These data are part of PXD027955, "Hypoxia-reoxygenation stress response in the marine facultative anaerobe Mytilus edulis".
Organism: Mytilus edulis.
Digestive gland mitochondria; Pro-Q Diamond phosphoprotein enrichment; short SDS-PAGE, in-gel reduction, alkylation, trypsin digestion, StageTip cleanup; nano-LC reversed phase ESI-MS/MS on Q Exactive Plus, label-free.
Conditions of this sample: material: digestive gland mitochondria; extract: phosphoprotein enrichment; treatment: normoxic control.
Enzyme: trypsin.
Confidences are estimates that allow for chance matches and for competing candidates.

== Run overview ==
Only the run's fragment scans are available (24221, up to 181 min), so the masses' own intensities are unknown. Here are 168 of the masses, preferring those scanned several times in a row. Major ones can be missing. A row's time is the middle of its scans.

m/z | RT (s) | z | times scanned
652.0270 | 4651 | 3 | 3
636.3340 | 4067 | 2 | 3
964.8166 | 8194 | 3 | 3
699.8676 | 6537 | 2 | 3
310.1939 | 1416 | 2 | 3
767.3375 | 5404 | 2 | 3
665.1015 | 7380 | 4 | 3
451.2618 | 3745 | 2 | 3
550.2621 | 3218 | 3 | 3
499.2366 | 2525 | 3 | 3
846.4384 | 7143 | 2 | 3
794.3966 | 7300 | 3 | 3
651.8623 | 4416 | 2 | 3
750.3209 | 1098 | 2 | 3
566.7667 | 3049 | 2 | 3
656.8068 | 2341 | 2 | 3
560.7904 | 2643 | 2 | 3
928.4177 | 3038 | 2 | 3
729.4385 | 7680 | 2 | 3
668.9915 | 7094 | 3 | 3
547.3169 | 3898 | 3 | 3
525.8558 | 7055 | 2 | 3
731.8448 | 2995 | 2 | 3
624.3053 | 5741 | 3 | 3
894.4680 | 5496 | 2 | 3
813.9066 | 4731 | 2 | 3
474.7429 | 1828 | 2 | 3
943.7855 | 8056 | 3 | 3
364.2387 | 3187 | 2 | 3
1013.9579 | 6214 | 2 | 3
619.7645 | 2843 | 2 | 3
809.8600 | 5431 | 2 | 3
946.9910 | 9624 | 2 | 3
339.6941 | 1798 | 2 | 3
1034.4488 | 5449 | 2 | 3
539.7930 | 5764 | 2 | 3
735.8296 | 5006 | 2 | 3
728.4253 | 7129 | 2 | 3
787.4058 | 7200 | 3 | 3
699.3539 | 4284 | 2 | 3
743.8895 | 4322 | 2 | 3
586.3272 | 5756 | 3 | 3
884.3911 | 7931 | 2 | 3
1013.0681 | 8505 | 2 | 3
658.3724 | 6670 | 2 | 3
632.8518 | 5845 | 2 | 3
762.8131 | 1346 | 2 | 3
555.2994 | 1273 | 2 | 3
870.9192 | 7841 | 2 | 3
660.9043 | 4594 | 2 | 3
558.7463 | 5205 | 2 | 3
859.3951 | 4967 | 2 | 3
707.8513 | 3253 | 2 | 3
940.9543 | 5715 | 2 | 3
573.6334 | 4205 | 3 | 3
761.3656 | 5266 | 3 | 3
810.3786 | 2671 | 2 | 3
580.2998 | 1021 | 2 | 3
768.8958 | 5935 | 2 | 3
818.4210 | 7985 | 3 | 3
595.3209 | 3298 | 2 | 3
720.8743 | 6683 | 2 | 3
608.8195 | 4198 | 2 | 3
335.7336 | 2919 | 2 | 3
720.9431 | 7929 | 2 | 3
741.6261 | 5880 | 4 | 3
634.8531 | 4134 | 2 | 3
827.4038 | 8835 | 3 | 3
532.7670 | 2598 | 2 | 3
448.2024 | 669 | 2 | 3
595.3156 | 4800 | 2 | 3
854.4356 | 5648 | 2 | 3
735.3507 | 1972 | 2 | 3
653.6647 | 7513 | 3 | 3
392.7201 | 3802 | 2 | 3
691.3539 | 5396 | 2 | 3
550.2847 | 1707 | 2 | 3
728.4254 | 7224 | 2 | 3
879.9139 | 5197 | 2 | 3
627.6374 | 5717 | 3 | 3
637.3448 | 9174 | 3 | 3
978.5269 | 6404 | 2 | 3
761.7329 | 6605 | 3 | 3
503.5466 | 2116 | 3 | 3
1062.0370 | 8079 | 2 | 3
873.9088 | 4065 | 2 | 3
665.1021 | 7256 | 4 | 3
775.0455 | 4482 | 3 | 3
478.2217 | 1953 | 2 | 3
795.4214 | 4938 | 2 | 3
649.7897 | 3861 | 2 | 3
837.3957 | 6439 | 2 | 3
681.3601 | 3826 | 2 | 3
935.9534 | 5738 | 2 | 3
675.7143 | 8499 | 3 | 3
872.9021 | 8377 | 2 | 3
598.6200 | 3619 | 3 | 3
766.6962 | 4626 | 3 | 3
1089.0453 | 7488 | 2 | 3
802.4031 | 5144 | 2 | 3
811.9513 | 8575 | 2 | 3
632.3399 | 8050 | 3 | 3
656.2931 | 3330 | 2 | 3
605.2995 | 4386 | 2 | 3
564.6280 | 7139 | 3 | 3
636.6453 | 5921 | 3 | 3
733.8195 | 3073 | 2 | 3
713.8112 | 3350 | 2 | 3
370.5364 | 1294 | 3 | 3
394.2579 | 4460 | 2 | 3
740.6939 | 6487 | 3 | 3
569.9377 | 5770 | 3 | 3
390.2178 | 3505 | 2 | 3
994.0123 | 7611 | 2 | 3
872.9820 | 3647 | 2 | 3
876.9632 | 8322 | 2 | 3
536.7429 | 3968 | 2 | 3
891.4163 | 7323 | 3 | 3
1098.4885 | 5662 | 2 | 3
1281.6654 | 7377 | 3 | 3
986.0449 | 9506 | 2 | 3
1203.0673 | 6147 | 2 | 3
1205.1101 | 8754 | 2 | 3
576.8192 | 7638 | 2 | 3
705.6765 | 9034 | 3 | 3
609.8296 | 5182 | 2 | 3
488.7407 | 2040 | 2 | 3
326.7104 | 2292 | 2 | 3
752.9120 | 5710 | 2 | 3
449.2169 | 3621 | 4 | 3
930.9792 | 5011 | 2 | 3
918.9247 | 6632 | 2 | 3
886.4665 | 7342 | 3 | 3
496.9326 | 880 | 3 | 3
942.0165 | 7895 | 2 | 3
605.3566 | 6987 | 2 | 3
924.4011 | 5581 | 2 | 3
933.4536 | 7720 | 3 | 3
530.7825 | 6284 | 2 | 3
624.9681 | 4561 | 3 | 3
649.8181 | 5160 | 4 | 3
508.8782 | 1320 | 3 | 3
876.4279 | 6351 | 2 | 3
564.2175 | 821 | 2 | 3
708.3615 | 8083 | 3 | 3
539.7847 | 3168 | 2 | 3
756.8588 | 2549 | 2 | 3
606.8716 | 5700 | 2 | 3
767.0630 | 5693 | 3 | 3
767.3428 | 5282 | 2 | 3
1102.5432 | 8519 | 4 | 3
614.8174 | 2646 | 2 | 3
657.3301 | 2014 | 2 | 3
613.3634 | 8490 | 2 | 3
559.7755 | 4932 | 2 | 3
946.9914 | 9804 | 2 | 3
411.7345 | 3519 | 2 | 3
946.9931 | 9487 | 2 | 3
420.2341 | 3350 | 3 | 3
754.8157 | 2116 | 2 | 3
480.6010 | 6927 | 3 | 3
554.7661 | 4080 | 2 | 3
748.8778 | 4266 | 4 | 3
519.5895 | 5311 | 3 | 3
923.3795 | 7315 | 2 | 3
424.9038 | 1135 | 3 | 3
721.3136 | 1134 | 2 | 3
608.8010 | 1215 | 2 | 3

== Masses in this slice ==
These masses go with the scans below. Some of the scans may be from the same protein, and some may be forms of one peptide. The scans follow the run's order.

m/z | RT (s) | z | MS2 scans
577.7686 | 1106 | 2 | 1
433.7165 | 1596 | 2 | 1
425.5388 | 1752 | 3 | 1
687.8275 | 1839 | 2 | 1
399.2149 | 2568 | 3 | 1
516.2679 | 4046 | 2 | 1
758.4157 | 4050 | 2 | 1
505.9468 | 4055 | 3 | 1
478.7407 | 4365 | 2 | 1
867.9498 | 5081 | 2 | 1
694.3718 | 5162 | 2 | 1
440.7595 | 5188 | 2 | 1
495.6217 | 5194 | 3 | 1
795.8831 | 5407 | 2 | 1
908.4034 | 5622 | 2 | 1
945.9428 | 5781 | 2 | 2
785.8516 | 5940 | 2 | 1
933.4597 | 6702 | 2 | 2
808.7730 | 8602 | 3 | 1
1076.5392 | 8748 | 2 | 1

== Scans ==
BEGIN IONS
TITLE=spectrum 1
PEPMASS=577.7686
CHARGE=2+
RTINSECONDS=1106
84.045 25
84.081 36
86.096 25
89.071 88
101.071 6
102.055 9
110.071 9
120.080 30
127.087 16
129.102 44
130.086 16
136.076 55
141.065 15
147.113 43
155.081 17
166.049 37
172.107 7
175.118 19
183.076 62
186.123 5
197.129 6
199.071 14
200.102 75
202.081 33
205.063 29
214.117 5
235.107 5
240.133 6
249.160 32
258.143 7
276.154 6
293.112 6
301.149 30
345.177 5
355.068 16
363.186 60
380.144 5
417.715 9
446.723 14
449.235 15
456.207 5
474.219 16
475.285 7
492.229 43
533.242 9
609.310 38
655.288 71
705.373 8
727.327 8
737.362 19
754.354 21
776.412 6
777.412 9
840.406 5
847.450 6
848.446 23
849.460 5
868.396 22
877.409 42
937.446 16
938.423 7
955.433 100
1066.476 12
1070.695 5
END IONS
Possible sequences:
1. AQSNVYESEK, 0.99
Source protein: Potassium channel subfamily K member 9,Potassium channel subfamily K member 10,Potassium channel subfamily K member 16 (MEDL_19329, A0A8S3RDV3)
Assignments:
84.045 imm(E-18)
84.081 imm(K-17)
101.071 imm(Q)
102.055 imm(E)
129.102 y1-18
130.086 y1-17
136.076 imm(Y)
147.113 y1
172.107 a2
183.076 b2-17
186.123 NV-28 internal
200.102 b2
202.081 SN internal
214.117 NV internal
258.143 y2-18
276.154 y2
293.112 YE internal
301.149 SNV internal
345.177 y3-18
363.186 y3
380.144 YES internal
474.219 y4-18
492.229 y4
533.242 y9-18^2+
655.288 y5
754.354 y6
868.396 y7
955.433 y8
1066.476 y9-17

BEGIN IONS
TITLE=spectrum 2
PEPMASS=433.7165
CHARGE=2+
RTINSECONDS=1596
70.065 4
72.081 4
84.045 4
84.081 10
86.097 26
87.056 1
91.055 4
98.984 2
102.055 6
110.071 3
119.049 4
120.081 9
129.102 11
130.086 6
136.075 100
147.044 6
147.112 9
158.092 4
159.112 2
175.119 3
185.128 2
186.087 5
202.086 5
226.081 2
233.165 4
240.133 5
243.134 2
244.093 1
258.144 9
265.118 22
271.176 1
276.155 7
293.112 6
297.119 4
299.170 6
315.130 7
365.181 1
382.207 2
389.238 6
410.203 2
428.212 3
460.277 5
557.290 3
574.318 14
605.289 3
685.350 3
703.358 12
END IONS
Possible sequences:
1. YENALEK, 0.99
Source protein: Glutathione S-transferase omega (MEDL_40796, A0A8S3TAG4)
Assignments:
84.045 imm(E-18)
84.081 imm(K-17)
86.097 imm(L/I)
87.056 imm(N)
102.055 imm(E)
129.102 y1-18
130.086 y1-17
136.075 imm(Y)
147.112 y1
158.092 NA-28 internal
185.128 AL internal
186.087 NA internal
226.081 EN-18 internal
243.134 LE internal
244.093 EN internal
258.144 y2-18
265.118 a2
276.155 y2
293.112 b2
297.119 ENA-18 internal
299.170 NAL internal
315.130 ENA internal
389.238 y3
428.212 ENAL internal
460.277 y4
557.290 y5-17
574.318 y5
685.350 y6-18
703.358 y6

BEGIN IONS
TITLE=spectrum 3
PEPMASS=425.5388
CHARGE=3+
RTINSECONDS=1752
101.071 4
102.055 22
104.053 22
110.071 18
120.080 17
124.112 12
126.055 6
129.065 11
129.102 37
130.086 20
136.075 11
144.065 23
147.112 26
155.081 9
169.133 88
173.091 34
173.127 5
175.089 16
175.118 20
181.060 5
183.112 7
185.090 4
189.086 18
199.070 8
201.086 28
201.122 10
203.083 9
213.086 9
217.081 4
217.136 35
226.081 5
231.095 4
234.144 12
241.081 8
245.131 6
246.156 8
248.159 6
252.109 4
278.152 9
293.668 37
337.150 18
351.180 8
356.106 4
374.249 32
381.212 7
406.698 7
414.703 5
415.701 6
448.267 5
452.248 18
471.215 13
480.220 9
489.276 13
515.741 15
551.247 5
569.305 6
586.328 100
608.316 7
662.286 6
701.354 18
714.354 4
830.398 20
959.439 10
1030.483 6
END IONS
Possible sequences:
1. LMAEEDPDKAR, 0.99
Source protein: PAT complex subunit CCDC47 (MEDL_14961, A0A8S3QXI2)
Assignments:
102.055 imm(E)
104.053 imm(M)
175.118 y1
217.136 a2
245.131 b2
246.156 y2
293.668 y5^2+
351.180 y6^2+
374.249 y3
406.698 y7-18^2+
415.701 y7^2+
471.215 y8-18^2+
480.220 y8^2+
489.276 y4
515.741 y9^2+
569.305 y5-17
586.328 y5
701.354 y6
830.398 y7
959.439 y8
1030.483 y9

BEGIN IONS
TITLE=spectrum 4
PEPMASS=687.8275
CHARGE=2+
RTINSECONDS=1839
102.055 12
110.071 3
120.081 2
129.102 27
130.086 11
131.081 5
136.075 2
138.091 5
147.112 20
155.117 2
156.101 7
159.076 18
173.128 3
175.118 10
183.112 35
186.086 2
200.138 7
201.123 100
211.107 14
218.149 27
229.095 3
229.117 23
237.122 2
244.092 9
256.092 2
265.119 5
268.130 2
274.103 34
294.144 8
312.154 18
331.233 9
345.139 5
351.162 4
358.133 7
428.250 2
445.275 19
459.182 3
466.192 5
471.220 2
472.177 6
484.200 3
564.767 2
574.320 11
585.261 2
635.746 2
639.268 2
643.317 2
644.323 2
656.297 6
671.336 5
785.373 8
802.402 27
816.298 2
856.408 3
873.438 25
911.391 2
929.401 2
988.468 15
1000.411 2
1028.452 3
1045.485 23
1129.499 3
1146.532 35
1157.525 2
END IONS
Possible sequences:
1. EVTGDANNENIAK, 0.99
Source protein: RDH13 (MEDL_62962, A0A8S3UZ56)
Assignments:
102.055 a1
129.102 y1-18
130.086 y1-17
131.081 TG-28 internal
147.112 y1
159.076 TG internal
186.086 AN internal
200.138 y2-18
201.123 a2
211.107 b2-18
218.149 y2
229.117 b2
244.092 NE internal
256.092 TGD-18 internal
274.103 TGD internal
312.154 b3-18
331.233 y3
345.139 TGDA internal
358.133 NNE internal
428.250 y4-17
445.275 y4
471.220 NENI internal
472.177 NNEN internal
484.200 b5-18
564.767 y11-18^2+
574.320 y5
671.336 y6-17
785.373 y7-17
802.402 y7
856.408 y8-17
873.438 y8
988.468 y9
1028.452 y10-17
1045.485 y10
1129.499 y11-17
1146.532 y11

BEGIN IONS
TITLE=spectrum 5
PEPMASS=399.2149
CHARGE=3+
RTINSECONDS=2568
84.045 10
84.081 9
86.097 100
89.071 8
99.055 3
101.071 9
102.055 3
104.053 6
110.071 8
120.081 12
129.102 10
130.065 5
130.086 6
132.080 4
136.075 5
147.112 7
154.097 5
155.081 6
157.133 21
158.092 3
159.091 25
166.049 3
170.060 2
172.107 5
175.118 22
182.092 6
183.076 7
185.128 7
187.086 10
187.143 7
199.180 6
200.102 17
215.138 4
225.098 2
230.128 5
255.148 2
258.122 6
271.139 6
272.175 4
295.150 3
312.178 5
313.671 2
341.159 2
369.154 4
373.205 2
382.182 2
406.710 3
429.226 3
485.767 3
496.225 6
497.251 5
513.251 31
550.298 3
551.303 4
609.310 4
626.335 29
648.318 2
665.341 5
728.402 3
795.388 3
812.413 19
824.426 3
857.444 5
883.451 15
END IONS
Possible sequences:
1. LAQAWLNSHR, 0.99
Source protein: PAT complex subunit CCDC47 (MEDL_14961, A0A8S3QXI2)
Assignments:
84.045 imm(Q-17)
86.097 imm(L/I)
101.071 imm(Q)
110.071 imm(H)
157.133 a2
158.092 y1-17
159.091 imm(W)
172.107 AQ-28 internal
175.118 y1
185.128 b2
200.102 AQ internal
225.098 SH internal
230.128 AW-28 internal
258.122 AW internal
271.139 AQA internal
295.150 y2-17
312.178 y2
313.671 y5^2+
382.182 y3-17
406.710 y6^2+
496.225 y4-17
497.251 y8-18^2+
513.251 y4
609.310 y5-17
626.335 y5
795.388 y6-17
812.413 y6
883.451 y7

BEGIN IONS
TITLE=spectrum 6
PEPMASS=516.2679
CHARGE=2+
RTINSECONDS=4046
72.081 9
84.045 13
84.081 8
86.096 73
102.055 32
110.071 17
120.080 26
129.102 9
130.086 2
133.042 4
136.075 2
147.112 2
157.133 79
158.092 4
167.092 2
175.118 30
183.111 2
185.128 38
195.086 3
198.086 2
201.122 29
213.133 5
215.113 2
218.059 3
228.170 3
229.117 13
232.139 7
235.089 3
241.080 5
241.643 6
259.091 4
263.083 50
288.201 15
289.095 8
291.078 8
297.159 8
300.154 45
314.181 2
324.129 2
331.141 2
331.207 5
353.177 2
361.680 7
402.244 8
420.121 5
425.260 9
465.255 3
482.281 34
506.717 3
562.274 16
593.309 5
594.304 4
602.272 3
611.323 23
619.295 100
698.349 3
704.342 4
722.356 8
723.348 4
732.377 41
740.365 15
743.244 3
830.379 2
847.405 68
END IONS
Possible sequences:
1. ALDIGC[+57.0215]AVGR, 0.99
Source protein: Potassium channel subfamily K member 9,Potassium channel subfamily K member 10,Potassium channel subfamily K member 16 (MEDL_19329, A0A8S3RDV3)
Assignments:
72.081 imm(V)
86.096 imm(L/I)
133.042 imm(C(cam))
157.133 a2
158.092 y1-17
175.118 y1
185.128 b2
201.122 LD-28 internal
215.113 y2-17
218.059 GC[+57.0215] internal
229.117 LD internal
232.139 y2
289.095 GC[+57.0215]A internal
300.154 b3
314.181 y3-17
331.141 IGC[+57.0215] internal
331.207 y3
402.244 y4
562.274 y5
602.272 y6-17
619.295 y6
732.377 y7
830.379 y8-17
847.405 y8

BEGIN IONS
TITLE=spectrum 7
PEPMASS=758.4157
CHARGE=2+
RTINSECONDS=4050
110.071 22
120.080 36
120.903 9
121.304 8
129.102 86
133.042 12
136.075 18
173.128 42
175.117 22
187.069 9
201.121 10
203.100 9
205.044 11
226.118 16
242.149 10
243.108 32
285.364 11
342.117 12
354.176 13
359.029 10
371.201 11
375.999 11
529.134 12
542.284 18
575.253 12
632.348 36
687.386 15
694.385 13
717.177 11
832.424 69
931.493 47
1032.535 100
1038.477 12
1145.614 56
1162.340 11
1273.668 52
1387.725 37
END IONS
Possible sequences:
1. KNQLTVAEATVWR, 0.99
Source protein: Potassium channel subfamily K member 9,Potassium channel subfamily K member 10,Potassium channel subfamily K member 16 (MEDL_19329, A0A8S3RDV3)
Assignments:
173.128 TV-28 internal
175.117 y1
201.121 TV internal
226.118 b2-17
242.149 QL internal
243.108 NQ internal
354.176 b3-17
371.201 b3
632.348 y5
832.424 y7
931.493 y8
1032.535 y9
1145.614 y10
1273.668 y11
1387.725 y12

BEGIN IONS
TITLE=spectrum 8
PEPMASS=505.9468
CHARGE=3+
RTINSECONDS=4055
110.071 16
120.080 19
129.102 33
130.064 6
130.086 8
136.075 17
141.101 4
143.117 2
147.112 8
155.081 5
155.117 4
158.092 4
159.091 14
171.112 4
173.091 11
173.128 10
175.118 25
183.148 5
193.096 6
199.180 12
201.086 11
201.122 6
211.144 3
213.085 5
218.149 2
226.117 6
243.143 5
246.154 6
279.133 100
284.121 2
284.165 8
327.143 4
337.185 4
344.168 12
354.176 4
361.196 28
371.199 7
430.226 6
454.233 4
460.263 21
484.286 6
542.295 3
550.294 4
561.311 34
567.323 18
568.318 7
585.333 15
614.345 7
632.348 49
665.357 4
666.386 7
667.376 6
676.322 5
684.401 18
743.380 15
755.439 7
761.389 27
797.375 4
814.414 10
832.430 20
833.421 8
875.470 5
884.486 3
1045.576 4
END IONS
Same neutral mass as scan 7, at another charge and at about the same time. Shared peaks include scan 7's b3, y1, y5 and y7.
Possible sequences:
1. KNQLTVAEATVWR, 0.99
Source protein: Potassium channel subfamily K member 9,Potassium channel subfamily K member 10,Potassium channel subfamily K member 16 (MEDL_19329, A0A8S3RDV3)
Assignments:
143.117 VA-28 internal
155.081 AT-18 internal
158.092 y1-17
159.091 imm(W)
171.112 VA internal
173.091 AT internal
173.128 TV-28 internal
175.118 y1
201.086 AE internal
201.122 TV internal
226.117 b2-17
243.143 b2
284.165 b5-18^2+
344.168 y2-17
354.176 b3-17
361.196 y2
371.199 b3
460.263 y3
484.286 b4
561.311 y4
567.323 b5-18
585.333 b5
632.348 y5
666.386 b6-18
667.376 b6-17
684.401 b6
743.380 y6-18
755.439 b7
761.389 y6
814.414 y7-18
832.430 y7
884.486 b8

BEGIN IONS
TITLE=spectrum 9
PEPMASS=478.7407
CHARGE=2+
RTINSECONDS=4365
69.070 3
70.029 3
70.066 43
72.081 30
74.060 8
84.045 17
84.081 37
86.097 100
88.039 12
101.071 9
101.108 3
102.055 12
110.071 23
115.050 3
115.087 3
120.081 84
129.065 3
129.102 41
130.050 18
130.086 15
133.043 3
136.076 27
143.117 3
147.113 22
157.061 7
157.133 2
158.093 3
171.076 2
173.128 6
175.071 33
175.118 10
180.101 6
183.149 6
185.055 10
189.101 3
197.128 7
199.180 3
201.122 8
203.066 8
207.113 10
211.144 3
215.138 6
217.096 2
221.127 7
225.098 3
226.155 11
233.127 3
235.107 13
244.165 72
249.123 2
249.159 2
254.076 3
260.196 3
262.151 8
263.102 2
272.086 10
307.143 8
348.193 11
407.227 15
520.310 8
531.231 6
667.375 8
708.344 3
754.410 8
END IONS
Possible sequences:
1. DSSFLYPK, 0.99
Source protein: HTATIP2 (MEDL_58810, A0A8S3US28)
Assignments:
70.066 imm(P)
84.081 imm(K-17)
86.097 imm(L/I)
88.039 a1
101.108 imm(K)
120.081 imm(F)
129.102 y1-18
130.086 y1-17
136.076 imm(Y)
147.113 y1
175.071 a2
185.055 b2-18
203.066 b2
207.113 SF-28 internal
217.096 SF-18 internal
226.155 y2-18
235.107 SF internal
244.165 y2
272.086 b3-18
348.193 SFL internal
407.227 y3
520.310 y4
667.375 y5
754.410 y6

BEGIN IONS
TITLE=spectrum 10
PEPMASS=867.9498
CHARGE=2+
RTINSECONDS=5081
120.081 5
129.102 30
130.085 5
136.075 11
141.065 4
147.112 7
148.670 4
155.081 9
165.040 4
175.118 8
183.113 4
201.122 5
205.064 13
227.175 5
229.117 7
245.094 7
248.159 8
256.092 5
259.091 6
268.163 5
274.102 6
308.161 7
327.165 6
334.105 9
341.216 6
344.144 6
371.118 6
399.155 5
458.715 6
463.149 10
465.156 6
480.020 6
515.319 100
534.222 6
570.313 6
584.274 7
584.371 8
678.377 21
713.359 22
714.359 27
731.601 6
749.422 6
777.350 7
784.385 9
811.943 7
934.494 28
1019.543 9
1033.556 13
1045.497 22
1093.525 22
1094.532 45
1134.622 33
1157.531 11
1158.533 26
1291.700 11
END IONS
Possible sequences:
1. LDDTGVTVNAAYPGITK, 0.99
Source protein: RDH13 (MEDL_62962, A0A8S3UZ56)
Assignments:
129.102 y1-18
130.085 y1-17
136.075 imm(Y)
147.112 y1
201.122 a2
229.117 b2
248.159 y2
256.092 DTG-18 internal
268.163 PGI internal
274.102 DTG internal
344.144 b3
515.319 y5
678.377 y6
749.422 y7
934.494 y9
1033.556 y10
1134.622 y11

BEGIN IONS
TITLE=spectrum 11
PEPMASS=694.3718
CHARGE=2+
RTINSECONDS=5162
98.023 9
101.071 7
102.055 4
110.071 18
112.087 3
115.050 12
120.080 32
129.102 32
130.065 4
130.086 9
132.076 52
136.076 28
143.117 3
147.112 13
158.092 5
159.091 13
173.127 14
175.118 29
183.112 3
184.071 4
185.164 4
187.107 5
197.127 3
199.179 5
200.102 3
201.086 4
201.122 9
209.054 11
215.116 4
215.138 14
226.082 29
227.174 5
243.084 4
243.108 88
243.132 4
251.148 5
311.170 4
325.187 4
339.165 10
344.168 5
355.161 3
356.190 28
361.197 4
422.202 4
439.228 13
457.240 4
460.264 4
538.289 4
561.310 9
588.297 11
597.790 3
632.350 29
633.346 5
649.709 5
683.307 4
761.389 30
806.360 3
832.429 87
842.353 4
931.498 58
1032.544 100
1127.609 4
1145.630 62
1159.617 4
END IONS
Compared with scan 7, the neutral mass is about 128.09 Da lighter. Recurring here: scan 7's y1, y5, y7, y8, y9 and y10. Shifted by that mass: scan 7's b3 to 243.108 (b2 here).
Possible sequences:
1. NQLTVAEATVWR, 0.99
Source protein: Potassium channel subfamily K member 9,Potassium channel subfamily K member 10,Potassium channel subfamily K member 16 (MEDL_19329, A0A8S3RDV3)
Assignments:
101.071 imm(Q)
102.055 imm(E)
112.087 imm(R-17)
158.092 y1-17
159.091 imm(W)
173.127 TV-28 internal
175.118 y1
183.112 TV-18 internal
197.127 LT-18 internal
201.086 AE internal
201.122 TV internal
215.116 a2
215.138 LT internal
226.082 b2-17
243.108 b2
339.165 b3-17
344.168 y2-17
356.190 b3
361.197 y2
439.228 b4-18
457.240 b4
460.264 y3
561.310 y4
632.350 y5
761.389 y6
832.429 y7
931.498 y8
1032.544 y9
1127.609 y10-18
1145.630 y10

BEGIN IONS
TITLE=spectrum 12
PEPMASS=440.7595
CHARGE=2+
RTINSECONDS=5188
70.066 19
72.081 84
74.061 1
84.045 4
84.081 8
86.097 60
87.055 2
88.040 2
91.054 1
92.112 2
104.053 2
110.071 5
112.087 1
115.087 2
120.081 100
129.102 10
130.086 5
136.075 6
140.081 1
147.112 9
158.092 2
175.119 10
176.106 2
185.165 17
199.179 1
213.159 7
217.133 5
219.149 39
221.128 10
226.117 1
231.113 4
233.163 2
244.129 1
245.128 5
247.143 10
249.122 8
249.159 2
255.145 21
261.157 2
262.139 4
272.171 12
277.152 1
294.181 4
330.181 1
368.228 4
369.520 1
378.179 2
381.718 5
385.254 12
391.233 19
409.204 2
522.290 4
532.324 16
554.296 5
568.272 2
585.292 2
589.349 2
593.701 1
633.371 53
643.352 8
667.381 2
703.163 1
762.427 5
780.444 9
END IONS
Possible sequences:
1. VFTFLPR picked at isotope +1, 0.99
Source protein: Uncharacterized protein (MEDL_48881, A0A8S3TYV0)
Assignments:
70.066 imm(P)
72.081 imm(V)
74.061 imm(T)
86.097 imm(L/I)
112.087 imm(R-17)
120.081 imm(F)
158.092 y1-17
175.119 y1
219.149 a2
221.128 FT-28 internal
231.113 FT-18 internal
233.163 FL-28 internal
247.143 b2
249.122 FT internal
255.145 y2-17
261.157 FL internal
272.171 y2
330.181 b3-18
368.228 y3-17
381.718 y6-18^2+
385.254 y3
532.324 y4
633.371 y5
762.427 y6-18
780.444 y6

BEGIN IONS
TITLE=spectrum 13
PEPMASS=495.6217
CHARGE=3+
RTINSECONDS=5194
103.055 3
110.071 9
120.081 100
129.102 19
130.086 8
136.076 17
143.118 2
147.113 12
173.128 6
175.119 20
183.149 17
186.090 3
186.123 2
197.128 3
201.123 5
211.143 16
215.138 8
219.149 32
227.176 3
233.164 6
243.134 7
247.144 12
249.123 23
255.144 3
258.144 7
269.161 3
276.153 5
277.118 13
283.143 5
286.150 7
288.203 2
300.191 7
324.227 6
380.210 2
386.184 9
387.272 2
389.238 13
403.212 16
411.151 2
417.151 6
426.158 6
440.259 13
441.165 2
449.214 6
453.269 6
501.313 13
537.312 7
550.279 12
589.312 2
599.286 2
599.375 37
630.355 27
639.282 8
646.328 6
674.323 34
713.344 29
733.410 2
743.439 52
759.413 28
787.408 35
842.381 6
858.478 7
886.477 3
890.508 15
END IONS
Possible sequences:
1. ERYPAGLVPILEK, 0.99
Source protein: Glutathione S-transferase omega (MEDL_40796, A0A8S3TAG4)
Assignments:
129.102 y1-18
130.086 y1-17
136.076 imm(Y)
147.113 y1
258.144 y2-18
276.153 y2
286.150 b2
300.191 y5^2+
324.227 PIL internal
389.238 y3
449.214 b3
453.269 PILE internal
599.286 b5-18
599.375 y5
646.328 a6
674.323 b6
759.413 a7
787.408 b7
858.478 a8
886.477 b8
Probably co-isolated: VFLENVIR/2 at m/z 495.29, with y1 175.119, b2 247.144, y2 288.203, y3 387.272, y4 501.313, y5 630.355, y6 743.439, y7 890.508

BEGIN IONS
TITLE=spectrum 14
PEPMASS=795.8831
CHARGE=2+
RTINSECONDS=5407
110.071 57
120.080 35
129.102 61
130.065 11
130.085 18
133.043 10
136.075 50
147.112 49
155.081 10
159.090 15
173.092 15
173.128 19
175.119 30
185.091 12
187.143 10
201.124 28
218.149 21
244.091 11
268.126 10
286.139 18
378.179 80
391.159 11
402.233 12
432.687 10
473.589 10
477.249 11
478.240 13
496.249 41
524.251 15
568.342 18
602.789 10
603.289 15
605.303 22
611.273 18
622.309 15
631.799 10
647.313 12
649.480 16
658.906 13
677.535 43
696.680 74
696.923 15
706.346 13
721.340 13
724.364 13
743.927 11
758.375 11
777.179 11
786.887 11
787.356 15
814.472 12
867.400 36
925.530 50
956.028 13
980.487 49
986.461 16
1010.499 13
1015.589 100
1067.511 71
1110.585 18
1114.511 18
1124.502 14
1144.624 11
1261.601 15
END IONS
Possible sequences:
1. DTLGHSLFDQVC[+57.0215]AK, 0.99
Source protein: FERM domain-containing protein (MEDL_69040, A0A8S3VI75)
Assignments:
110.071 imm(H)
120.080 imm(F)
129.102 y1-18
130.085 y1-17
133.043 imm(C(cam))
147.112 y1
201.124 y2-17
218.149 y2
244.091 DQ internal
378.179 y3
391.159 FDQ internal
477.249 y4
496.249 a5
524.251 b5
602.789 y10^2+
605.303 y5
611.273 b6
622.309 y11-18^2+
706.346 b7-18
724.364 b7
786.887 precursor-18^2+
787.356 precursor-17^2+
867.400 y7
980.487 y8
986.461 b9
1067.511 y9
1114.511 b10
1261.601 y11

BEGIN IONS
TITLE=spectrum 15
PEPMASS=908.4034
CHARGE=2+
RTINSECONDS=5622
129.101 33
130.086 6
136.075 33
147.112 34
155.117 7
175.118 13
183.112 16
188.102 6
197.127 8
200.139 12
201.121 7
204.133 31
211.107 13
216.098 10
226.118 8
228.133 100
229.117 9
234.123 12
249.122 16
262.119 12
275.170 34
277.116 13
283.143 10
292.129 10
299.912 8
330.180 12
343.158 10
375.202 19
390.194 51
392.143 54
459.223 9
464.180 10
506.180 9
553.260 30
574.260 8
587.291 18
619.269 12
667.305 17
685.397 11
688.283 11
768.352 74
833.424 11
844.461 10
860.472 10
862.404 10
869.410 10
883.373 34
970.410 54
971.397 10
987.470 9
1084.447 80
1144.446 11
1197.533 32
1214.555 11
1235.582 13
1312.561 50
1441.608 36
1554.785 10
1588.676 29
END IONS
Possible sequences:
1. INFEDLNSDTNYDAGK, 0.99
Source protein: RDH13 (MEDL_62962, A0A8S3UZ56)
Assignments:
129.101 y1-18
130.086 y1-17
136.075 imm(Y)
147.112 y1
188.102 TN-28 internal
200.139 a2
201.121 DL-28 internal
204.133 y2
211.107 b2-17
216.098 TN internal
228.133 b2
229.117 DL internal
234.123 NF-28 internal
249.122 FE-28 internal
262.119 NF internal
275.170 y3
277.116 FE internal
343.158 DLN internal
375.202 b3
390.194 y4
392.143 FED internal
553.260 y5
619.269 b5
667.305 y6
768.352 y7
883.373 y8
970.410 y9
1084.447 y10
1197.533 y11
1312.561 y12
1441.608 y13
1588.676 y14

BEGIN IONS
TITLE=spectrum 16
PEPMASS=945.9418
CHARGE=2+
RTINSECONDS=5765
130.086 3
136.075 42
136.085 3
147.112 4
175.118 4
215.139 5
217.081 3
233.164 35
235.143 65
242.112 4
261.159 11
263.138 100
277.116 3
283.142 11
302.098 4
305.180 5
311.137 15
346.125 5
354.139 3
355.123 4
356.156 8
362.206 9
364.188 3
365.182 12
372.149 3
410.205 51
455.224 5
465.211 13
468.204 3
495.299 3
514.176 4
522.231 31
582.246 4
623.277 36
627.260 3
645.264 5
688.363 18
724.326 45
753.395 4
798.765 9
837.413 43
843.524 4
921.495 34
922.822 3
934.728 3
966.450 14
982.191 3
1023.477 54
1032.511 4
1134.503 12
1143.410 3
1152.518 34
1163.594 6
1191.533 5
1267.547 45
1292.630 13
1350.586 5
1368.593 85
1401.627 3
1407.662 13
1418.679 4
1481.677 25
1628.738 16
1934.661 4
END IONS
Possible sequences:
1. VYFITDEGELTTGC[+57.0215]SAK, 0.99
Source protein: Potassium channel subfamily K member 9,Potassium channel subfamily K member 10,Potassium channel subfamily K member 16 (MEDL_19329, A0A8S3RDV3)
Assignments:
130.086 y1-17
136.075 imm(Y)
147.112 y1
215.139 IT internal
217.081 TD internal
233.164 FI-28 internal
235.143 a2
261.159 FI internal
263.138 b2
283.142 YF-28 internal
302.098 DEG internal
305.180 y3
311.137 YF internal
346.125 TDE internal
362.206 FIT internal
410.205 b3
465.211 y4
522.231 y5
623.277 y6
724.326 y7
837.413 y8
966.450 y9
1023.477 y10
1134.503 y11-18
1152.518 y11
1267.547 y12
1350.586 y13-18
1368.593 y13
1481.677 y14
1628.738 y15

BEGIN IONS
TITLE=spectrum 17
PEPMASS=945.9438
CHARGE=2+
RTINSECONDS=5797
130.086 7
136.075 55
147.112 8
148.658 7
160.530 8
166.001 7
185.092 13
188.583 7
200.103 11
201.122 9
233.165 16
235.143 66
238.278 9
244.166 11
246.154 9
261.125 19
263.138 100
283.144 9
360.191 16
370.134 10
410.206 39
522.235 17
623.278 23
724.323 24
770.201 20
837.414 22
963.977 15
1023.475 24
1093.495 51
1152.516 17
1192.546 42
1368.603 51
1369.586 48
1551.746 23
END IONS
The same precursor as scan 16. Shared peaks include scan 16's y1, y5, y6, y7, y8, y10, y11 and y13.
Possible sequences:
1. VYFITDEGELTTGC[+57.0215]SAK, 0.99
Source protein: Potassium channel subfamily K member 9,Potassium channel subfamily K member 10,Potassium channel subfamily K member 16 (MEDL_19329, A0A8S3RDV3)
Assignments:
130.086 y1-17
136.075 imm(Y)
147.112 y1
201.122 y2-17
235.143 a2
263.138 b2
410.206 b3
522.235 y5
623.278 y6
724.323 y7
837.414 y8
1023.475 y10
1152.516 y11
1368.603 y13

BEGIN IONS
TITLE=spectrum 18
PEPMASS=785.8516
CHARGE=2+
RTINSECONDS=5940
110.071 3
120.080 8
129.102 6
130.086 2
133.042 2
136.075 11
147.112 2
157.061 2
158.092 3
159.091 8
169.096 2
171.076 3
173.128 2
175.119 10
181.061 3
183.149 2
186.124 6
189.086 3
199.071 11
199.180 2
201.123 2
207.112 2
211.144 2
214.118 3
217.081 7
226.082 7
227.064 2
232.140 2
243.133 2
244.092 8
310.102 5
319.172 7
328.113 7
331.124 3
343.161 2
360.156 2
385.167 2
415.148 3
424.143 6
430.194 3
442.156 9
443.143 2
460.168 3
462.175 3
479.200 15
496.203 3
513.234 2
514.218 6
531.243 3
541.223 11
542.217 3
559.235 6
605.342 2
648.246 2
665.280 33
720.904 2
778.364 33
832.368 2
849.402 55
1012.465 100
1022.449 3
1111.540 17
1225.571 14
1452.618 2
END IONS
Possible sequences:
1. ESENVYALWC[+57.0215]SGR, 0.99
Source protein: PAT complex subunit CCDC47 (MEDL_14961, A0A8S3QXI2)
Assignments:
133.042 imm(C(cam))
136.075 imm(Y)
158.092 y1-17
159.091 imm(W)
175.119 y1
186.124 NV-28 internal
189.086 a2
199.071 b2-18
214.118 NV internal
217.081 b2
226.082 EN-18 internal
232.140 y2
244.092 EN internal
319.172 y3
328.113 b3-18
331.124 SEN internal
343.161 ENV internal
430.194 SENV internal
442.156 b4-18
443.143 b4-17
460.168 b4
462.175 y4-17
479.200 y4
531.243 a5
541.223 b5-18
559.235 b5
665.280 y5
778.364 y6
832.368 y7-17
849.402 y7
1012.465 y8
1111.540 y9
1225.571 y10

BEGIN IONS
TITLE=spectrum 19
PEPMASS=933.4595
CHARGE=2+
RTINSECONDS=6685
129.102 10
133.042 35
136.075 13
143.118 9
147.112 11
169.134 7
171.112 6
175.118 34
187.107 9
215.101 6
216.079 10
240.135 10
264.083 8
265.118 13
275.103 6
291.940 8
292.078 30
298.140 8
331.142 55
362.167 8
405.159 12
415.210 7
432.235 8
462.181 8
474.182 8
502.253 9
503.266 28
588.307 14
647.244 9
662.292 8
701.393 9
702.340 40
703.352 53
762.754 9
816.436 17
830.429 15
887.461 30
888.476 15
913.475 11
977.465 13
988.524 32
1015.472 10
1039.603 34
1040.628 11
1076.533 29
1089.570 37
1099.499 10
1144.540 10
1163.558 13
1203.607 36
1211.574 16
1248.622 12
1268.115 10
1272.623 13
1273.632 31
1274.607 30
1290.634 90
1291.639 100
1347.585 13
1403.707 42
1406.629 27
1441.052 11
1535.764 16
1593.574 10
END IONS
Possible sequences:
1. AVC[+57.0215]MLSNTTAIAEAWAR picked at isotope +1, 0.90
Source protein: a variant or close relative of Tubulin alpha chain (MEDL_40652, A0A8S3TAK1)
Assignments:
133.042 imm(C(cam))
143.118 a2
171.112 b2
175.118 y1
264.083 C[+57.0215]M-28 internal
292.078 C[+57.0215]M internal
331.142 b3
405.159 C[+57.0215]ML internal
415.210 y3-17
432.235 y3
462.181 b4
503.266 y4
662.292 b6
703.352 y6
816.436 y7
887.461 y8
988.524 y9
1089.570 y10
1144.540 b11-18
1203.607 y11
1272.623 y12-18
1273.632 y12-17
1290.634 y12
1291.639 y12 isotope
1403.707 y13

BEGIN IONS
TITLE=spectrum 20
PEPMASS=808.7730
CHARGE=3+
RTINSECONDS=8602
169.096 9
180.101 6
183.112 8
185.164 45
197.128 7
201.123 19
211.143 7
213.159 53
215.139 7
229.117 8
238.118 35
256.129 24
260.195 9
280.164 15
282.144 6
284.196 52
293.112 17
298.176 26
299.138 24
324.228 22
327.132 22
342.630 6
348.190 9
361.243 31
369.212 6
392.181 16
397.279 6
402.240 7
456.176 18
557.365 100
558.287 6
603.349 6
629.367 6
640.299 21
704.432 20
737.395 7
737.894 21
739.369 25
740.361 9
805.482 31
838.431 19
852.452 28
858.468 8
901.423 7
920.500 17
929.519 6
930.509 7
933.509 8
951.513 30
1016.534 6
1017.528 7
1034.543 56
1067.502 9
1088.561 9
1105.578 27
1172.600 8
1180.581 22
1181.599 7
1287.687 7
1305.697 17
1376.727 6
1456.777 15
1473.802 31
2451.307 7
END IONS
Possible sequences:
1. VIALYYEVPASLANDTFPVTLK, 0.99
Source protein: Glutathione S-transferase omega (MEDL_40796, A0A8S3TAG4)
Assignments:
169.096 PA internal
183.112 SL-18 internal
185.164 a2
197.128 VP internal
201.123 SL internal
213.159 b2
215.139 TL internal
229.117 EV internal
238.118 PAS-18 internal
256.129 PAS internal
260.195 y2
280.164 PVT-18 internal
284.196 b3
293.112 YE internal
298.176 PVT internal
299.138 YY-28 internal
327.132 YY internal
348.190 ALY internal
361.243 y3
369.212 PASL internal
392.181 YEV internal
397.279 b4
456.176 YYE internal
557.365 y5
704.432 y6
737.395 y14^2+
805.482 y7
852.452 b7
920.500 y8
933.509 b8-18
951.513 b8
1016.534 y9-18
1017.528 y9-17
1034.543 y9
1088.561 y10-17
1105.578 y10
1287.687 y12-18
1305.697 y12
1376.727 y13
1456.777 y14-17
1473.802 y14

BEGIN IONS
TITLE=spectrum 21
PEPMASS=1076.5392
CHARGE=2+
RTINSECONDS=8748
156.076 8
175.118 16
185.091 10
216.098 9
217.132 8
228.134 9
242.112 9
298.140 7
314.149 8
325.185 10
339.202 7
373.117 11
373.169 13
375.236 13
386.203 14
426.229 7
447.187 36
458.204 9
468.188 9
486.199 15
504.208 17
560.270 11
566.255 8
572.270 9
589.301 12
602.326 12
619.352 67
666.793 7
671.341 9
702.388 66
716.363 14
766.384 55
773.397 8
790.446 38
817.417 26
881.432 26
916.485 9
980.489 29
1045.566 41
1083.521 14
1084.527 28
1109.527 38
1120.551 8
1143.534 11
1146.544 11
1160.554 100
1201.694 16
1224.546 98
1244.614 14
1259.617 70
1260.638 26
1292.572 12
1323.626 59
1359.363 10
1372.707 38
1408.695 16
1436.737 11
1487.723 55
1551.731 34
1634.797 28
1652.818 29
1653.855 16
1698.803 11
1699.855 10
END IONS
Possible sequences:
1. VLGPSFDLVDEVDM[+15.9949]PFSIR, 0.99
Source protein: Potassium channel subfamily K member 9,Potassium channel subfamily K member 10,Potassium channel subfamily K member 16 (MEDL_19329, A0A8S3RDV3)
Assignments:
175.118 y1
242.112 GPS internal
375.236 y3
447.187 PSFD internal
560.270 PSFDL internal
602.326 y5-17
619.352 y5
702.388 y6-64
716.363 b7
766.384 y6
817.417 y7-64
881.432 y7
916.485 y8-64
980.489 y8
1109.527 y9
1160.554 y10-64
1224.546 y10
1323.626 y11
1372.707 y12-64
1551.731 y13
1634.797 y14-64
1698.803 y14

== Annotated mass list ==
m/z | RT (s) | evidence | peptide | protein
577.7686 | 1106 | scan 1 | AQSNVYESEK | Potassium channel subfamily K member 9,Potassium channel subfamily K member 10,Potassium channel subfamily K member 16 (A0A8S3RDV3)
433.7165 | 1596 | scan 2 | YENALEK | Glutathione S-transferase omega (A0A8S3TAG4)
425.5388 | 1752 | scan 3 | LMAEEDPDKAR | PAT complex subunit CCDC47 (A0A8S3QXI2)
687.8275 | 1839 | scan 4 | EVTGDANNENIAK | RDH13 (A0A8S3UZ56)
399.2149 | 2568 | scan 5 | LAQAWLNSHR | PAT complex subunit CCDC47 (A0A8S3QXI2)
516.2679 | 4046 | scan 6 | ALDIGC[+57.0215]AVGR | Potassium channel subfamily K member 9,Potassium channel subfamily K member 10,Potassium channel subfamily K member 16 (A0A8S3RDV3)
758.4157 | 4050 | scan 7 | KNQLTVAEATVWR | Potassium channel subfamily K member 9,Potassium channel subfamily K member 10,Potassium channel subfamily K member 16 (A0A8S3RDV3)
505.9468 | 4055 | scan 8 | KNQLTVAEATVWR | Potassium channel subfamily K member 9,Potassium channel subfamily K member 10,Potassium channel subfamily K member 16 (A0A8S3RDV3)
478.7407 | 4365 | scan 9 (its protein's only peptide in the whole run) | DSSFLYPK | HTATIP2 (A0A8S3US28) (rests on one peptide)
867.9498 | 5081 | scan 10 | LDDTGVTVNAAYPGITK | RDH13 (A0A8S3UZ56)
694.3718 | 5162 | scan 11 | NQLTVAEATVWR | Potassium channel subfamily K member 9,Potassium channel subfamily K member 10,Potassium channel subfamily K member 16 (A0A8S3RDV3)
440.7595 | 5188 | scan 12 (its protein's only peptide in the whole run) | VFTFLPR picked at isotope +1 | Uncharacterized protein (A0A8S3TYV0) (rests on one peptide)
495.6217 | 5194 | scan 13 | ERYPAGLVPILEK | Glutathione S-transferase omega (A0A8S3TAG4)
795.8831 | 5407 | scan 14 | DTLGHSLFDQVC[+57.0215]AK | FERM domain-containing protein (A0A8S3VI75)
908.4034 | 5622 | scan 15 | INFEDLNSDTNYDAGK | RDH13 (A0A8S3UZ56)
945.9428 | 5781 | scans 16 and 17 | VYFITDEGELTTGC[+57.0215]SAK | Potassium channel subfamily K member 9,Potassium channel subfamily K member 10,Potassium channel subfamily K member 16 (A0A8S3RDV3)
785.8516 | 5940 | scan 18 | ESENVYALWC[+57.0215]SGR | PAT complex subunit CCDC47 (A0A8S3QXI2)
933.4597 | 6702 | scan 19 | AVC[+57.0215]MLSNTTAIAEAWAR picked at isotope +1 | a variant or close relative of Tubulin alpha chain (A0A8S3TAK1)
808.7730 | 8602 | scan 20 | VIALYYEVPASLANDTFPVTLK | Glutathione S-transferase omega (A0A8S3TAG4)
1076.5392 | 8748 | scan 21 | VLGPSFDLVDEVDM[+15.9949]PFSIR | Potassium channel subfamily K member 9,Potassium channel subfamily K member 10,Potassium channel subfamily K member 16 (A0A8S3RDV3)

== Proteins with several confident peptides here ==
- Scans 1, 6, 7, 8, 11, 16, 17 and 21: 6 peptides of Potassium channel subfamily K member 9,Potassium channel subfamily K member 10,Potassium channel subfamily K member 16 (MEDL_19329, A0A8S3RDV3). These scans cover residues 40-49, 101-110, 145-161, 259-277 and 282-294 of its 568 residues.
- Scans 2, 13 and 20: 3 peptides of Glutathione S-transferase omega (MEDL_40796, A0A8S3TAG4). These scans cover residues 76-88, 133-154 and 163-169 of its 259 residues.
- Scans 3, 5 and 18: 3 peptides of PAT complex subunit CCDC47 (MEDL_14961, A0A8S3QXI2). These scans cover residues 22-31, 58-70 and 299-309 of its 335 residues.
- Scans 4, 10 and 15: 3 peptides of RDH13 (MEDL_62962, A0A8S3UZ56). These scans cover residues 186-201, 221-237 and 298-310 of its 324 residues.